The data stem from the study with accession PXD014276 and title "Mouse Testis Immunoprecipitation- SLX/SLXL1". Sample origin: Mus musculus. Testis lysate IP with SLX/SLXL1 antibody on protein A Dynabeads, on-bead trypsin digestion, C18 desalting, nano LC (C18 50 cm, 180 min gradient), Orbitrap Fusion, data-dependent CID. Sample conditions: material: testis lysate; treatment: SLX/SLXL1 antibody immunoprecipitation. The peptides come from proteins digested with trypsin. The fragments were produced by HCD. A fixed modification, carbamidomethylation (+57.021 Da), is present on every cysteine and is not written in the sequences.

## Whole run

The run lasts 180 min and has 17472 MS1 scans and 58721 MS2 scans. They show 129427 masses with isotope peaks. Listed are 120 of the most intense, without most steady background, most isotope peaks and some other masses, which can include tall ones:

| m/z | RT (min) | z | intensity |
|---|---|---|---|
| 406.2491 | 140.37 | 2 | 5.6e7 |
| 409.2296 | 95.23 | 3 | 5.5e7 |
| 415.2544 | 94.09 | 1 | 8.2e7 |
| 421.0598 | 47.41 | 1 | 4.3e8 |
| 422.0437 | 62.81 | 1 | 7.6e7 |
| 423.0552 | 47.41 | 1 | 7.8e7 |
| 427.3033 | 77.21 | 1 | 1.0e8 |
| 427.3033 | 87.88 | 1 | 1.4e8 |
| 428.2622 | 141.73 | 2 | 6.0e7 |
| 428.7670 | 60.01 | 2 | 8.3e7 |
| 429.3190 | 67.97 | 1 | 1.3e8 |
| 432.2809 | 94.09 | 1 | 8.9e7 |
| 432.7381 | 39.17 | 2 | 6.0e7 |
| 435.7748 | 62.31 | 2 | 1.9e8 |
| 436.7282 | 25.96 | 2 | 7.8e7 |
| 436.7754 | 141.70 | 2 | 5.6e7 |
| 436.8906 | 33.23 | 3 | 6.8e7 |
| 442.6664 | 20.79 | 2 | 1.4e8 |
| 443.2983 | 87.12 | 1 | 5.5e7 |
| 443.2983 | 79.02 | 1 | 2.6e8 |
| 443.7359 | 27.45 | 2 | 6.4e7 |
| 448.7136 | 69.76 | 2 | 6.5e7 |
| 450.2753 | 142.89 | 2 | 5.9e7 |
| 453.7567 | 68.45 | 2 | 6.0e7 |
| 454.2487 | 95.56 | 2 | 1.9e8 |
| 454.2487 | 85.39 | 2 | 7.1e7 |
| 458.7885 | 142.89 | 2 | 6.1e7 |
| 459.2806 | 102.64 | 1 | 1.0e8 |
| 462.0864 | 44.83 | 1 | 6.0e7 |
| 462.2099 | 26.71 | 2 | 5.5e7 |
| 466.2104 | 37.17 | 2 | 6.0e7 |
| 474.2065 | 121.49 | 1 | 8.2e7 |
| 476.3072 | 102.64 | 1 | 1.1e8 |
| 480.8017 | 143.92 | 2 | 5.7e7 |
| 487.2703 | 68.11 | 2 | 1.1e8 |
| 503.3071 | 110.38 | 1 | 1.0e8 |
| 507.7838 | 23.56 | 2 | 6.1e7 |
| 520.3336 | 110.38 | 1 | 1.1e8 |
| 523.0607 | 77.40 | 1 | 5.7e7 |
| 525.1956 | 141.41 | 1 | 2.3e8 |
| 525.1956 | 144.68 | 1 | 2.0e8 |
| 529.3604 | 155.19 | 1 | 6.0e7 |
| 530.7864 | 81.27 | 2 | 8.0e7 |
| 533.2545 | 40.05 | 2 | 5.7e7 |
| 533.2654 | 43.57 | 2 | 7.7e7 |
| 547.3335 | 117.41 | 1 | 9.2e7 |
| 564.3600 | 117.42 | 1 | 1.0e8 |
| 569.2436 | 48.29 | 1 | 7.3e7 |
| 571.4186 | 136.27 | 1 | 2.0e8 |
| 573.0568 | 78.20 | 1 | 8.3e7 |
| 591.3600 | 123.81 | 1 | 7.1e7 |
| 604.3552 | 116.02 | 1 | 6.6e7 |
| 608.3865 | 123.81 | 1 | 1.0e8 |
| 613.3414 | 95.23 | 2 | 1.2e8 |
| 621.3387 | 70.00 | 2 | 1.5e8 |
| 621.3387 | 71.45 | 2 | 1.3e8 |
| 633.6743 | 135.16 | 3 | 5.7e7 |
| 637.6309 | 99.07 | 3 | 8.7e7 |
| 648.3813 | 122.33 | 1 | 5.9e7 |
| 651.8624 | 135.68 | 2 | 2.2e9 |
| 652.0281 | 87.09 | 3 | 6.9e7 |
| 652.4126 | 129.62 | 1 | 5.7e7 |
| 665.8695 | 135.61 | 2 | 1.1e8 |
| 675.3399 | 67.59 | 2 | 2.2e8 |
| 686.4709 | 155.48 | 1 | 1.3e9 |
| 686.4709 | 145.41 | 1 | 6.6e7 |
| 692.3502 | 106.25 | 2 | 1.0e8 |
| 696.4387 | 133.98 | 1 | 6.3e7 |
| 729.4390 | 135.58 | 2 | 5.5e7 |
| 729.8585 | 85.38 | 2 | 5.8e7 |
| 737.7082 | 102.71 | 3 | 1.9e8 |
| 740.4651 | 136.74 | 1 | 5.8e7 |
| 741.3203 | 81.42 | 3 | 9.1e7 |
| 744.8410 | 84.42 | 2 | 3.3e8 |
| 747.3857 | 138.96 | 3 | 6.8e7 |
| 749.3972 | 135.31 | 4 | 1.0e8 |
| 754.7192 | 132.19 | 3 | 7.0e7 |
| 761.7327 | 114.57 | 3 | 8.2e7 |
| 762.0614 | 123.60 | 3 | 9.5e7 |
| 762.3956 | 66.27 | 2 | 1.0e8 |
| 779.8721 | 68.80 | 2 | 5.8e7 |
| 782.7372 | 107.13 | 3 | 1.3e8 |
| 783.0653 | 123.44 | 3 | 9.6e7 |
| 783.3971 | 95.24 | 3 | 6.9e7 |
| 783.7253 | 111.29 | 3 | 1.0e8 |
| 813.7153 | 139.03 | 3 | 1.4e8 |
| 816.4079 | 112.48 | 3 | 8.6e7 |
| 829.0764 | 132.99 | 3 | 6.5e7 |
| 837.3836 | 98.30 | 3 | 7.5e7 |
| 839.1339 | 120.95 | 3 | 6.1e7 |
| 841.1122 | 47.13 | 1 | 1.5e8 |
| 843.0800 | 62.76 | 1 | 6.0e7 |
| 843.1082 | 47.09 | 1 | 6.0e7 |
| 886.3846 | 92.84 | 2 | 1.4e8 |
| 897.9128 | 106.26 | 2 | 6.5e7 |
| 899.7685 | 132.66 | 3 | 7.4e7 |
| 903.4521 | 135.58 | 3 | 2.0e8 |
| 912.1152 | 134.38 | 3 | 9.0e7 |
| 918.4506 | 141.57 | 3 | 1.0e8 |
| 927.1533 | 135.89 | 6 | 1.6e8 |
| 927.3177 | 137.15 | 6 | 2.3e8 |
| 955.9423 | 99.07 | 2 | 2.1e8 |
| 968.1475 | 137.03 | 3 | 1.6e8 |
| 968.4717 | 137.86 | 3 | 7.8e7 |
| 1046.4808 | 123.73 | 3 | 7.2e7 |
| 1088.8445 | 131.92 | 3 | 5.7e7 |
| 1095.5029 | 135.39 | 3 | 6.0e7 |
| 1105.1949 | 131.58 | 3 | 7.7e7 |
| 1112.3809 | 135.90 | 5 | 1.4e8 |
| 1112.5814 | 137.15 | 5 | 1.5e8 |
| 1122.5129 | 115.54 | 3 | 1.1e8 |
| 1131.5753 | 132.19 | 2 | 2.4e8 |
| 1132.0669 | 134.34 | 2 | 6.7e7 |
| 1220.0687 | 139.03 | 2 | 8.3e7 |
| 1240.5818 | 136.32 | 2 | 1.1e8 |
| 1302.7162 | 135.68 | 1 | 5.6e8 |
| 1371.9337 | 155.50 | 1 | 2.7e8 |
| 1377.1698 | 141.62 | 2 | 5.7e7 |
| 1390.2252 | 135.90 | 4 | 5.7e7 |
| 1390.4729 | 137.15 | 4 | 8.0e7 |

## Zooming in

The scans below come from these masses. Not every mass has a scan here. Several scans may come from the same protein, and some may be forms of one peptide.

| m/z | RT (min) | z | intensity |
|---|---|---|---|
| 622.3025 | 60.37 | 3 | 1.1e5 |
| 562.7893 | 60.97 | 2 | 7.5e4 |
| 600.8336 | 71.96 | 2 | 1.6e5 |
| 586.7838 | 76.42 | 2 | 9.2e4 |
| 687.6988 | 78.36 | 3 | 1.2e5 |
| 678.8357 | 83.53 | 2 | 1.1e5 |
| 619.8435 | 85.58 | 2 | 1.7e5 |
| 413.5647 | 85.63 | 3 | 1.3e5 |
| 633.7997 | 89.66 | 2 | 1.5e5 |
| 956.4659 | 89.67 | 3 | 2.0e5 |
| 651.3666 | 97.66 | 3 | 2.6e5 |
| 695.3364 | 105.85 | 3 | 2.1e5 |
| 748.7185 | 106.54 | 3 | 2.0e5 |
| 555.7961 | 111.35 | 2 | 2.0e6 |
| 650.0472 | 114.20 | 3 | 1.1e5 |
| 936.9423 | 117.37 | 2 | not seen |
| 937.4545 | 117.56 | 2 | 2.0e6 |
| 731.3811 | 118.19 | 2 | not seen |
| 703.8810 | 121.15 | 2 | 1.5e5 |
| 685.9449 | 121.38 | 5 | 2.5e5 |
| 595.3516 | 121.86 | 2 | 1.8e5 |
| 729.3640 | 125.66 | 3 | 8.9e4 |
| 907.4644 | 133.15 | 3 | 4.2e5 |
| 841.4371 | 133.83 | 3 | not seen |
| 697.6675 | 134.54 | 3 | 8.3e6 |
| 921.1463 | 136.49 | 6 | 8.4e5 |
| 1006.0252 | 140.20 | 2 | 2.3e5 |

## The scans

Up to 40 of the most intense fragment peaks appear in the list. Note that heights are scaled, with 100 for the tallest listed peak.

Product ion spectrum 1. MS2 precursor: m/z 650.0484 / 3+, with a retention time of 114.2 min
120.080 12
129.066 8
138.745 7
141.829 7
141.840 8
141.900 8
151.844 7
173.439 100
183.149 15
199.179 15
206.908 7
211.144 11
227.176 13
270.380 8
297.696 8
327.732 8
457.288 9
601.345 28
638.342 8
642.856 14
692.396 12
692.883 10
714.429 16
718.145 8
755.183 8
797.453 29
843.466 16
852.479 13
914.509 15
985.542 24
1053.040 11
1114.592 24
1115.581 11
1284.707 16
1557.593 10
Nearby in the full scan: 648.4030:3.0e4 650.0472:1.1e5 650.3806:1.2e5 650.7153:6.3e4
Possible identities: {"LLQPLVGLEAAELGSPGKR": "99%"}
From: Pleckstrin homology domain containing, family G (with RhoGef domain) member 4 (Plekhg4, A0A1L1SU27)
Interpreted peaks:
457.288,y4
601.345,y6
714.429,y7
843.466,y8
914.509,y9
985.542,y10
1114.592,y11
1284.707,y13
642.856,y13^2+
692.396,y14^2+
797.453,y16^2+
227.176,b2
852.479,y17-H2O^2+
199.179,a2
183.149,int(PL-CO)
211.144,int(PL)

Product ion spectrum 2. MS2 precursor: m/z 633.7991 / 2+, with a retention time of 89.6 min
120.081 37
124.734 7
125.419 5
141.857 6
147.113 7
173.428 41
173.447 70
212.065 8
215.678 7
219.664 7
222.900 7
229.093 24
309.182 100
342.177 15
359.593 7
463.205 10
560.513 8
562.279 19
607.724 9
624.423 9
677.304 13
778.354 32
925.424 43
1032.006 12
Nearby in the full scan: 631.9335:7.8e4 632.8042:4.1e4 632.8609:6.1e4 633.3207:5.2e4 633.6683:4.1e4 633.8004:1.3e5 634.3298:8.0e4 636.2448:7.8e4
Possible identities: {"NNLFTDVACGR": "99%"}
From: Mitogen-activated protein kinase-binding protein 1 (Mapkbp1, Q6NS57)
Interpreted peaks:
463.205,y4
562.279,y5
677.304,y6
778.354,y7
925.424,y8
229.093,b2
342.177,b3
212.065,b2-NH3
120.081,F immonium

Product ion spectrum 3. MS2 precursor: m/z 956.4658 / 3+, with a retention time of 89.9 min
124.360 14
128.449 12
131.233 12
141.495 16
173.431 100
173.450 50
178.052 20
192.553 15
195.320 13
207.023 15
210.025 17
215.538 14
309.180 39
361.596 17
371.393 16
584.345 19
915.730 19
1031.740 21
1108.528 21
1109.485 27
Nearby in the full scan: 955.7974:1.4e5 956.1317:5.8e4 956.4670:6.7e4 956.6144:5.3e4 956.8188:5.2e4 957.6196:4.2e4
Possible identities: unidentified

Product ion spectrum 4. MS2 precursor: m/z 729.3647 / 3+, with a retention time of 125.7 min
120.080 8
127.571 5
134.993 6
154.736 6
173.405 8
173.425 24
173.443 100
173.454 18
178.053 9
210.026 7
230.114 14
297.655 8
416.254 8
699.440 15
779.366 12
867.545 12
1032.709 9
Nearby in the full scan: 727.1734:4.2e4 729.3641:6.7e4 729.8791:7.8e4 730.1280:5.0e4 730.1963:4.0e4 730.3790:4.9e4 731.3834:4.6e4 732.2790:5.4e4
Possible identities: {"LVYTNCSSFCSPAAVLLQR": "60%"}
From: Tubulin polyglutamylase TTLL5 (Ttll5, Q8CHB8), if the peptide is right
Interpreted peaks:
416.254,y3
699.440,y6
867.545,y8
120.080,F immonium

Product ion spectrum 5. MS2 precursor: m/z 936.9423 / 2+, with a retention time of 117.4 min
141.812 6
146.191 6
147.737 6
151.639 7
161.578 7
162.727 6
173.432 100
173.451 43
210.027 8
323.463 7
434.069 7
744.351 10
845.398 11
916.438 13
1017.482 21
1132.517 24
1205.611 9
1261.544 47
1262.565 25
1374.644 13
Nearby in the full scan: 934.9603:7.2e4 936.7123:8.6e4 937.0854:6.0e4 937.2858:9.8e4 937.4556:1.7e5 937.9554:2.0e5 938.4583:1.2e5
Possible identities: {"LNSVTPEDTATYFCVR": "90%"}
From: a variant or close relative of Ig heavy chain V region 3-6 (Ighv3-6, P18531)
Interpreted peaks:
744.351,y5
845.398,y6
916.438,y7
1017.482,y8
1132.517,y9
1261.544,y10

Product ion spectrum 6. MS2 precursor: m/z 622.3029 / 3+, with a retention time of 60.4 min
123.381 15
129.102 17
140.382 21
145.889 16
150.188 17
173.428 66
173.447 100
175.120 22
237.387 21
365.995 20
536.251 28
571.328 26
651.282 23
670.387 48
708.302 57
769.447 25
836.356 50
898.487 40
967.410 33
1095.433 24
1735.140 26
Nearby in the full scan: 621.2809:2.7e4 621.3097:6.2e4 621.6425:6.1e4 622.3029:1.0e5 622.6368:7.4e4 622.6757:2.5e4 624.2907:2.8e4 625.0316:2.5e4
Possible identities: {"KIQGGSVVEMQGDEMTR": "99%"}
From: Isocitrate dehydrogenase [NADP] cytoplasmic (Idh1, O88844)
Interpreted peaks:
175.120,y1
536.251,y4
651.282,y5
708.302,y6
836.356,y7
967.410,y8
571.328,b6
670.387,b7
769.447,b8
898.487,b9

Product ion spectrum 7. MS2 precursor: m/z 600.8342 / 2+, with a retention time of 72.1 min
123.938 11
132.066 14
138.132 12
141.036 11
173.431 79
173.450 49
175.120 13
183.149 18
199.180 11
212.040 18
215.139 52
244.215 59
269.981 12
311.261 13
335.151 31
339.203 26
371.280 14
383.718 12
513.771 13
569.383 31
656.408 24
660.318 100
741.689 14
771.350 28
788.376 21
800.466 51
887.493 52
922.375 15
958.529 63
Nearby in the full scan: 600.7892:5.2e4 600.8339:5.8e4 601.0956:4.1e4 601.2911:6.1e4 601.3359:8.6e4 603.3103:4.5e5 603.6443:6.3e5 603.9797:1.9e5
Possible identities: {"ELASGSSPALLR": "99%"}
From: Mitogen-activated protein kinase-binding protein 1 (Mapkbp1, Q6NS57)
Interpreted peaks:
175.120,y1
569.383,y5
656.408,y6
800.466,y8
887.493,y9
958.529,y10
215.139,a2

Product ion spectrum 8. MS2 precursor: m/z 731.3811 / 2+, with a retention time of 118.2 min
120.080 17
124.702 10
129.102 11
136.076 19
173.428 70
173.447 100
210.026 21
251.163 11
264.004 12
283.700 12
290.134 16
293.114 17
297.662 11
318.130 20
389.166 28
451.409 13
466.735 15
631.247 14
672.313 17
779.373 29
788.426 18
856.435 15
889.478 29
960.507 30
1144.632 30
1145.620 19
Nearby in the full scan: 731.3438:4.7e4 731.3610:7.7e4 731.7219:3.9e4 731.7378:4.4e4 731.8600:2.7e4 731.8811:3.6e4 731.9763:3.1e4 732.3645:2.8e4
Possible identities: {"MWALATGLGSEGIR": "90%"}
From: Pleckstrin homology domain containing, family G (with RhoGef domain) member 4 (Plekhg4, A0A1L1SU27)
Interpreted peaks:
788.426,y8
889.478,y9
960.507,y10
1144.632,y12
318.130,b2
389.166,b3
290.134,a2

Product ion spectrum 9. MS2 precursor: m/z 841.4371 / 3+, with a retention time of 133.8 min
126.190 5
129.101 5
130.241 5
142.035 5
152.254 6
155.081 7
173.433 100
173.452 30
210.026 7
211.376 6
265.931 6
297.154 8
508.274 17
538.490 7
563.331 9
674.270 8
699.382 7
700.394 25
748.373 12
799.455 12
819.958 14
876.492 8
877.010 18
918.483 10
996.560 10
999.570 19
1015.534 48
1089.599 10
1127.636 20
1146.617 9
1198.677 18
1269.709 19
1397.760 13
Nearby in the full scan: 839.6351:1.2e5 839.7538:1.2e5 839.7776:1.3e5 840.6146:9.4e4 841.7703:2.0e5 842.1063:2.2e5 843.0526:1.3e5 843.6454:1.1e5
Possible identities: {"ACGGPAQELGALQAAQSLVHFQLR": "90%"}
From: Pleckstrin homology domain containing, family G (with RhoGef domain) member 4 (Plekhg4, A0A1L1SU27)
Interpreted peaks:
563.331,y4
700.394,y5
799.455,y6
999.570,y8
1127.636,y9
1198.677,y10
1269.709,y11
1397.760,y12
699.382,y12^2+
819.958,y15^2+
876.492,y16^2+
297.154,int(PAQ)

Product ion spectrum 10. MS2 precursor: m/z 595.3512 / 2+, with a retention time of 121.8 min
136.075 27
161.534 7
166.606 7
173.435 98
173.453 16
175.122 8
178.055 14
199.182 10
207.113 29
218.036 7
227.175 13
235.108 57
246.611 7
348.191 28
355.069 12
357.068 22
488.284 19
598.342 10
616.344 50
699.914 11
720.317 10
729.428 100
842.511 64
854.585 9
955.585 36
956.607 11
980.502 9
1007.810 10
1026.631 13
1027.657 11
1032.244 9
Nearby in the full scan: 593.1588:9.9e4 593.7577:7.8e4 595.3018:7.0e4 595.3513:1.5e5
Possible identities: {"YALLLQELAR": "99%"}
From: Pleckstrin homology domain containing, family G (with RhoGef domain) member 4 (Plekhg4, A0A1L1SU27)
Interpreted peaks:
175.122,y1
488.284,y4
616.344,y5
729.428,y6
842.511,y7
955.585,y8
1026.631,y9
235.108,b2
348.191,b3
207.113,a2
199.182,int(LL-CO)
227.175,int(LL)
136.075,Y immonium

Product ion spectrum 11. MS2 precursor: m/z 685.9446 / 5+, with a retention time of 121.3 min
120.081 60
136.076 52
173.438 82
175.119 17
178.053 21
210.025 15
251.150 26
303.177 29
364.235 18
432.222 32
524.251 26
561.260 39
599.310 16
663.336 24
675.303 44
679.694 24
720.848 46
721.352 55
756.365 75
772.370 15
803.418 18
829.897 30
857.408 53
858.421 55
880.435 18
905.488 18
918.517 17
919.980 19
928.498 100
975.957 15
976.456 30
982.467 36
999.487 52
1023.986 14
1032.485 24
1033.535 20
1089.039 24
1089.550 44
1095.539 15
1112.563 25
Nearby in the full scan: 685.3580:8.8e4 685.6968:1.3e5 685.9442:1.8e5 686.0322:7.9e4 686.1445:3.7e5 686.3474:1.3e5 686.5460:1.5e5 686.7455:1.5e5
Possible identities: not identified

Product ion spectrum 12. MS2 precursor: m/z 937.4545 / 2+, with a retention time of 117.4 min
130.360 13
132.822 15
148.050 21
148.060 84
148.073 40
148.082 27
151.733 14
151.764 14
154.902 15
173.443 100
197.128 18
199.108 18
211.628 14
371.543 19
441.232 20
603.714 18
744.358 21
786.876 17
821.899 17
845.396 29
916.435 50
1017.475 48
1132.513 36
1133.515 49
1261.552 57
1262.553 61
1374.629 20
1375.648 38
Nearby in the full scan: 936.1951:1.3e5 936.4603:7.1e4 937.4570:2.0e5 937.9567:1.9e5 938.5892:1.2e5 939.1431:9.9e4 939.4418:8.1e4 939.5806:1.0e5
Possible identities: {"LNSVTPEDTATYFCVR via the M+1 peak": "80%", "LN[+0.9840]SVTPEDTATYFCVR": "5%"}
From: a variant or close relative of Ig heavy chain V region 3-6 (Ighv3-6, P18531)
Interpreted peaks for the first candidate:
744.358,y5
845.396,y6
916.435,y7
1017.475,y8
1132.513,y9
1261.552,y10
1133.515,y9 M+1
1262.553,y10 M+1

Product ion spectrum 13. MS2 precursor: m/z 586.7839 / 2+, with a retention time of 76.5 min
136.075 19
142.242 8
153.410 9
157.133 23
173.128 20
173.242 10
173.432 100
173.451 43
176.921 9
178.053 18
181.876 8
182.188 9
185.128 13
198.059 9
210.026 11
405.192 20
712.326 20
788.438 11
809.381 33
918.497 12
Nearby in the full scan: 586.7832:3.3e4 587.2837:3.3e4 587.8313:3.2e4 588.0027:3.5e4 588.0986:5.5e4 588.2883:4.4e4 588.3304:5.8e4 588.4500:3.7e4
Possible identities: {"SIYPSFESSR": "60%"}
From: Tubulin polyglutamylase TTLL5 (Ttll5, Q8CHB8), if the peptide is right
Interpreted peaks:
712.326,y6
809.381,y7
405.192,y7^2+
173.128,a2
136.075,Y immonium

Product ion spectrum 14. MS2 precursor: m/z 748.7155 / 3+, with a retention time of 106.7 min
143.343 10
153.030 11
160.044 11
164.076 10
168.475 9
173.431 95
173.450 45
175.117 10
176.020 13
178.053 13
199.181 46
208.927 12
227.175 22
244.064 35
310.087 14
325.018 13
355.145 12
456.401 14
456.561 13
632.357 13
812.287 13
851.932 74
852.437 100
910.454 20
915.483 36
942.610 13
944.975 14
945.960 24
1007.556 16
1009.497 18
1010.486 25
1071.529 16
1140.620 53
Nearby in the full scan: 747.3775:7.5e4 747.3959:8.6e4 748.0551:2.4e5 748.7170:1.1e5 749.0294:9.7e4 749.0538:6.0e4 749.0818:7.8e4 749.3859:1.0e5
Possible identities: {"LLEADPSGSSFPKPADCLLAR": "90%"}
From: Pleckstrin homology domain containing, family G (with RhoGef domain) member 4 (Plekhg4, A0A1L1SU27)
Interpreted peaks:
175.117,y1
632.357,y5
915.483,y8
1140.620,y10
851.932,y16^2+
944.975,y18^2+
1009.497,y19^2+
227.175,b2
199.181,a2
852.437,y16^2+ M+1

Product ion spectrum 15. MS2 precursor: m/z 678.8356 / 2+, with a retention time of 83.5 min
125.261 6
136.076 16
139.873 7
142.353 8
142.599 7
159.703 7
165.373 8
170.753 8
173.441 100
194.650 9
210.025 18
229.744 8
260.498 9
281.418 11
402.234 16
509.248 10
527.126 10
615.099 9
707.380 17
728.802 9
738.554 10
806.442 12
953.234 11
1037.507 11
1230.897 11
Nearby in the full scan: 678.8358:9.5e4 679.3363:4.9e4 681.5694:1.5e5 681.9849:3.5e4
Possible identities: {"YGVACVAFSPSAK": "90%"}
From: Mitogen-activated protein kinase-binding protein 1 (Mapkbp1, Q6NS57)
Interpreted peaks:
402.234,y4
707.380,y7
806.442,y8
1037.507,y10
136.076,Y immonium

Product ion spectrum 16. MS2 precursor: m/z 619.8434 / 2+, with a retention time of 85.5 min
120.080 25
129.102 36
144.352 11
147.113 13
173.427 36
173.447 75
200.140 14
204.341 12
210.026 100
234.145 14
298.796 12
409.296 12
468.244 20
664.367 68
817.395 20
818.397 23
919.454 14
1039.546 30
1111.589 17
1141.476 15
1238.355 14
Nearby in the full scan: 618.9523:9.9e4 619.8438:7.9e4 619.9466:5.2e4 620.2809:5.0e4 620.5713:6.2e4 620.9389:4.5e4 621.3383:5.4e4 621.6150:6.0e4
Possible identities: {"KALFDPVSFSK": "99%"}
From: ADP/ATP translocase 4 (Slc25a31, Q3V132)
Interpreted peaks:
147.113,y1
234.145,y2
468.244,y4
664.367,y6
1039.546,y9
200.140,b2
129.102,y1-H2O
120.080,F immonium

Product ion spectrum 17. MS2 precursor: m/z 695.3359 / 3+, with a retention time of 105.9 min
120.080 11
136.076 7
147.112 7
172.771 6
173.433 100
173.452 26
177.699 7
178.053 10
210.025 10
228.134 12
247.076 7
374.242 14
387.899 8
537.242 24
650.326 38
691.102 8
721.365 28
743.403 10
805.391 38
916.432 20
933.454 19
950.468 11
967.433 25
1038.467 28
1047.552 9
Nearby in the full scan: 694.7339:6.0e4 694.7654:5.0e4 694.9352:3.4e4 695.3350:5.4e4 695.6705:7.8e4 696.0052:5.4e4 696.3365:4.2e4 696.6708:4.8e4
Possible identities: {"HGNDLLAMDAIQGCDVNLK": "99%"}
From: Pleckstrin homology domain containing, family G (with RhoGef domain) member 4 (Plekhg4, A0A1L1SU27)
Interpreted peaks:
147.112,y1
374.242,y3
805.391,y7
933.454,y8
537.242,b5
650.326,b6
721.365,b7
967.433,b9
1038.467,b10
916.432,y8-NH3
228.134,int(NL)
247.076,int(MD)

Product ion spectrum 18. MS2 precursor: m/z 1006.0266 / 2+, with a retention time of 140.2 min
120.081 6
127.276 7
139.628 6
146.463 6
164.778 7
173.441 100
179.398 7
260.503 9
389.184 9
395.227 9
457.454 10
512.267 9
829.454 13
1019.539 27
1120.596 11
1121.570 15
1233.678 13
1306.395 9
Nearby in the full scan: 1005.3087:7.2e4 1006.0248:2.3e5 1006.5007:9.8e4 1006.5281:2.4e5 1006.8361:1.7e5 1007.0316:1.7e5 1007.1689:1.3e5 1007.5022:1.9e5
Possible identities: {"FLGPDFTLTPEVEGIFTK": "60%"}
From: Leucine-rich repeat-containing protein 9 (Lrrc9, Q8CDN9), if the peptide is right
Interpreted peaks:
395.227,y3
1019.539,y9
1120.596,y10
1233.678,y11
120.081,F immonium

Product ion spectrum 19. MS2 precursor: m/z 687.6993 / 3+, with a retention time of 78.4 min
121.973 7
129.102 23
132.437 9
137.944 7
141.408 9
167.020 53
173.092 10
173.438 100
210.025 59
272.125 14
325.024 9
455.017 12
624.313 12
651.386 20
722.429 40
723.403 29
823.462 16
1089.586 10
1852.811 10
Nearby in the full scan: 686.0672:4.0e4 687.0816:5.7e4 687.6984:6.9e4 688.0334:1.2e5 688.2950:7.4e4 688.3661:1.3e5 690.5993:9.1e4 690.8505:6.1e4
Possible identities: {"EAALKPMPATNNTATLYVR": "60%"}
From: Pleckstrin homology domain containing, family G (with RhoGef domain) member 4 (Plekhg4, A0A1L1SU27), if the peptide is right
Interpreted peaks:
651.386,y5
722.429,y6
823.462,y7
272.125,b3
173.092,a2

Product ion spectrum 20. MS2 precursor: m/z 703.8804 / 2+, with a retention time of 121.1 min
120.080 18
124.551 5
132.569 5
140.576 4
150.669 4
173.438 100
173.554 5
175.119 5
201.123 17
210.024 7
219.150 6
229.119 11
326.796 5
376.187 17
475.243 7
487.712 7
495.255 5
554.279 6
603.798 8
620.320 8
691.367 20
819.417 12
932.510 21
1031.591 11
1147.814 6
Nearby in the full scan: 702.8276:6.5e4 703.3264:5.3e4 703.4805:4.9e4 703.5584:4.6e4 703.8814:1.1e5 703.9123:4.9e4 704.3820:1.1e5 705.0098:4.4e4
Possible identities: {"DLFVLQASDVATK": "99%"}
From: Pleckstrin homology domain containing, family G (with RhoGef domain) member 4 (Plekhg4, A0A1L1SU27)
Interpreted peaks:
620.320,y6
691.367,y7
819.417,y8
932.510,y9
1031.591,y10
229.119,b2
376.187,b3
201.123,a2
120.080,F immonium

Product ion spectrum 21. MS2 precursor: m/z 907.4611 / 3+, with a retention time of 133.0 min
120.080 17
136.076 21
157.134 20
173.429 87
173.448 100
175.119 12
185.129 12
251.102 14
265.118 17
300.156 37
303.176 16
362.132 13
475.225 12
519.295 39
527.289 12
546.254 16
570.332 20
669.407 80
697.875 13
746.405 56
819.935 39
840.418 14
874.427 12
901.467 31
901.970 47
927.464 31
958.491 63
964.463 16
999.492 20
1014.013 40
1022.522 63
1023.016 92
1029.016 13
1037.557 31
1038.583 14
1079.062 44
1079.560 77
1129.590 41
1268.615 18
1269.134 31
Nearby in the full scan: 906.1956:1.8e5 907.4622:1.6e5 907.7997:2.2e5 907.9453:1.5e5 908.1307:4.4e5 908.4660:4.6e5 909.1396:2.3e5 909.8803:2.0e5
Possible identities: {"ALDYTIQNYFPELDRPDVPQGLR": "99%"}
From: Pleckstrin homology domain containing, family G (with RhoGef domain) member 4 (Plekhg4, A0A1L1SU27)
Interpreted peaks:
175.119,y1
570.332,y5
669.407,y6
519.295,y9^2+
697.875,y12^2+
746.405,y13^2+
819.935,y14^2+
901.467,y15^2+
958.491,y16^2+
1022.522,y17^2+
1079.062,y18^2+
1129.590,y19^2+
1268.615,y21^2+
185.129,b2
300.156,b3
1014.013,y17-NH3^2+
546.254,b5-H2O
157.134,a2
265.118,int(YT)
120.080,F immonium
136.076,Y immonium
901.970,y15^2+ M+1
1023.016,y17^2+ M+1
1079.560,y18^2+ M+1

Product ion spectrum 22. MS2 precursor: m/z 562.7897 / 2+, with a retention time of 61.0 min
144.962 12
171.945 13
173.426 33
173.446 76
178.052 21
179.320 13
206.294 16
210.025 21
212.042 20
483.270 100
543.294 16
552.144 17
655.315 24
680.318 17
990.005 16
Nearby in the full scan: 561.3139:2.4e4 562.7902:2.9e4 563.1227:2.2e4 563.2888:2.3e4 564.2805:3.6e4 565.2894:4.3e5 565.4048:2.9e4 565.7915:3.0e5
Possible identities: {"GEGLIGDPGPGR": "60%"}
From: Pleckstrin homology domain containing, family G (with RhoGef domain) member 4 (Plekhg4, A0A1L1SU27), if the peptide is right
Interpreted peaks:
483.270,y5
655.315,y7

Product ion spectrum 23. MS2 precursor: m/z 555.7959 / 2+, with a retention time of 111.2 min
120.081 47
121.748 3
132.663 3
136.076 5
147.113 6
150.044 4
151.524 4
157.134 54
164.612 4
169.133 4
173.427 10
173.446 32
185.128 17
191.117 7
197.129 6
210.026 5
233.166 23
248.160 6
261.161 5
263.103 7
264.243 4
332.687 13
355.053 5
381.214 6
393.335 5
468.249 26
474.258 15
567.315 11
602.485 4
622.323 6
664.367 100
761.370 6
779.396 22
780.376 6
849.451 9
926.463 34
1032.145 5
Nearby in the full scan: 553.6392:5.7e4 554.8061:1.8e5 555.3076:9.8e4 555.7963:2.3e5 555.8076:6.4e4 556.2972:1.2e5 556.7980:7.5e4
Relative to scan 16, the neutral mass is about 128.10 Da lighter. The peaks in common include that scan's y1, y4 and y6.
Possible identities: {"ALFDPVSFSK": "99%"}
From: ADP/ATP translocase 4 (Slc25a31, Q3V132)
Interpreted peaks:
147.113,y1
381.214,y3
468.249,y4
567.315,y5
664.367,y6
332.687,y6^2+
779.396,y7
926.463,y8
185.128,b2
157.134,a2
169.133,int(PV-CO)
197.129,int(PV)
233.166,int(LF-CO)
261.161,int(LF)
263.103,int(FD)
120.081,F immonium

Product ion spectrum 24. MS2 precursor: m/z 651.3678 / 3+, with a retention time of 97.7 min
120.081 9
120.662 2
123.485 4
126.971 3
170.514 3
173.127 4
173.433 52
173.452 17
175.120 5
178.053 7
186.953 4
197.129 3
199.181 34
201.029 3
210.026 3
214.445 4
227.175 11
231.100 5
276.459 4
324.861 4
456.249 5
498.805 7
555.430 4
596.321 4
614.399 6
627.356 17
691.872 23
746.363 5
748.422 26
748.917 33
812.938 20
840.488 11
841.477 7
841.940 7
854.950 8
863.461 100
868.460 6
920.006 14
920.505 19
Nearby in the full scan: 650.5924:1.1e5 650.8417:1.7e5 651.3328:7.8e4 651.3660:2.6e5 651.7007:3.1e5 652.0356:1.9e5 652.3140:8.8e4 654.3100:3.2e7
Possible identities: {"LLTELEQERPEVVLQR": "99%"}
From: Pleckstrin homology domain containing, family G (with RhoGef domain) member 4 (Plekhg4, A0A1L1SU27)
Interpreted peaks:
175.120,y1
614.399,y5
840.488,y7
498.805,y8^2+
627.356,y10^2+
691.872,y11^2+
748.422,y12^2+
812.938,y13^2+
863.461,y14^2+
920.006,y15^2+
227.175,b2
854.950,y14-NH3^2+
596.321,b10-H2O^2+
199.181,a2
231.100,int(TE)
748.917,y12^2+ M+1
920.505,y15^2+ M+1

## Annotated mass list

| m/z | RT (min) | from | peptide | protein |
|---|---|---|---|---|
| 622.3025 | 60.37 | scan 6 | KIQGGSVVEMQGDEMTR | Idh1 |
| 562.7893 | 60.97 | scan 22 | GEGLIGDPGPGR (uncertain) | Plekhg4, if the peptide is right |
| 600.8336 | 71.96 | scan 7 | ELASGSSPALLR | Mapkbp1 |
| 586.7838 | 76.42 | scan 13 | SIYPSFESSR (uncertain) | Ttll5, if the peptide is right |
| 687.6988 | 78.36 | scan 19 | EAALKPMPATNNTATLYVR (uncertain) | Plekhg4, if the peptide is right |
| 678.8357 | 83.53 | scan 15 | YGVACVAFSPSAK | Mapkbp1 |
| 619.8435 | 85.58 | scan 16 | KALFDPVSFSK | Slc25a31 |
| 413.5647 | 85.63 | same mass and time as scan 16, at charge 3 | KALFDPVSFSK | Slc25a31 |
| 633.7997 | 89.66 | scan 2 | NNLFTDVACGR | Mapkbp1 |
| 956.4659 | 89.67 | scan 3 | unlabelled | - |
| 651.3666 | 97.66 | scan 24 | LLTELEQERPEVVLQR | Plekhg4 |
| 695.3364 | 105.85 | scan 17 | HGNDLLAMDAIQGCDVNLK | Plekhg4 |
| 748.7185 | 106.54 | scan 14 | LLEADPSGSSFPKPADCLLAR | Plekhg4 |
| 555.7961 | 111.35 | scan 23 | ALFDPVSFSK | Slc25a31 |
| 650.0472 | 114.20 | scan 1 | LLQPLVGLEAAELGSPGKR | Plekhg4 |
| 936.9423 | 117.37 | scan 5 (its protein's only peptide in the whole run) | LNSVTPEDTATYFCVR | a variant or close relative of Ighv3-6 (rests on one peptide) |
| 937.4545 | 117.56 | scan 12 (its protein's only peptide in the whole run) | LNSVTPEDTATYFCVR via the M+1 peak (uncertain) | a variant or close relative of Ighv3-6 (rests on one peptide) |
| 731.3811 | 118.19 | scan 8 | MWALATGLGSEGIR | Plekhg4 |
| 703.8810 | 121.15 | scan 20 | DLFVLQASDVATK | Plekhg4 |
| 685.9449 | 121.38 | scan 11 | unlabelled | - |
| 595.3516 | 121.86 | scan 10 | YALLLQELAR | Plekhg4 |
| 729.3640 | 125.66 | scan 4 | LVYTNCSSFCSPAAVLLQR (uncertain) | Ttll5, if the peptide is right |
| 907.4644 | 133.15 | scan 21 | ALDYTIQNYFPELDRPDVPQGLR | Plekhg4 |
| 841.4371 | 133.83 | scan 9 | ACGGPAQELGALQAAQSLVHFQLR | Plekhg4 |
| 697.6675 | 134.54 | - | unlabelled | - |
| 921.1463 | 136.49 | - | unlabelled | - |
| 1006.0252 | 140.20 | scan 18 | FLGPDFTLTPEVEGIFTK (uncertain) | Lrrc9, if the peptide is right |

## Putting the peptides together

- Scans 1, 8, 9, 10, 14, 17, 20, 21 and 24: 9 peptides of Pleckstrin homology domain containing, family G (with RhoGef domain) member 4 (Plekhg4, A0A1L1SU27). These scans cover residues 191-211, 540-558, 603-618, 637-650, 779-801, 899-951 and 1032-1044 of its 1217 residues. Scans 19 and 22 may belong here too.
- Scans 2, 7 and 15: 3 peptides of Mitogen-activated protein kinase-binding protein 1 (Mapkbp1, Q6NS57). These scans cover residues 136-148, 232-242 and 809-820 of its 1503 residues.
- Scans 16 and 23: 2 peptides of ADP/ATP translocase 4 (Slc25a31, Q3V132). These scans cover residues 13-23 of its 320 residues.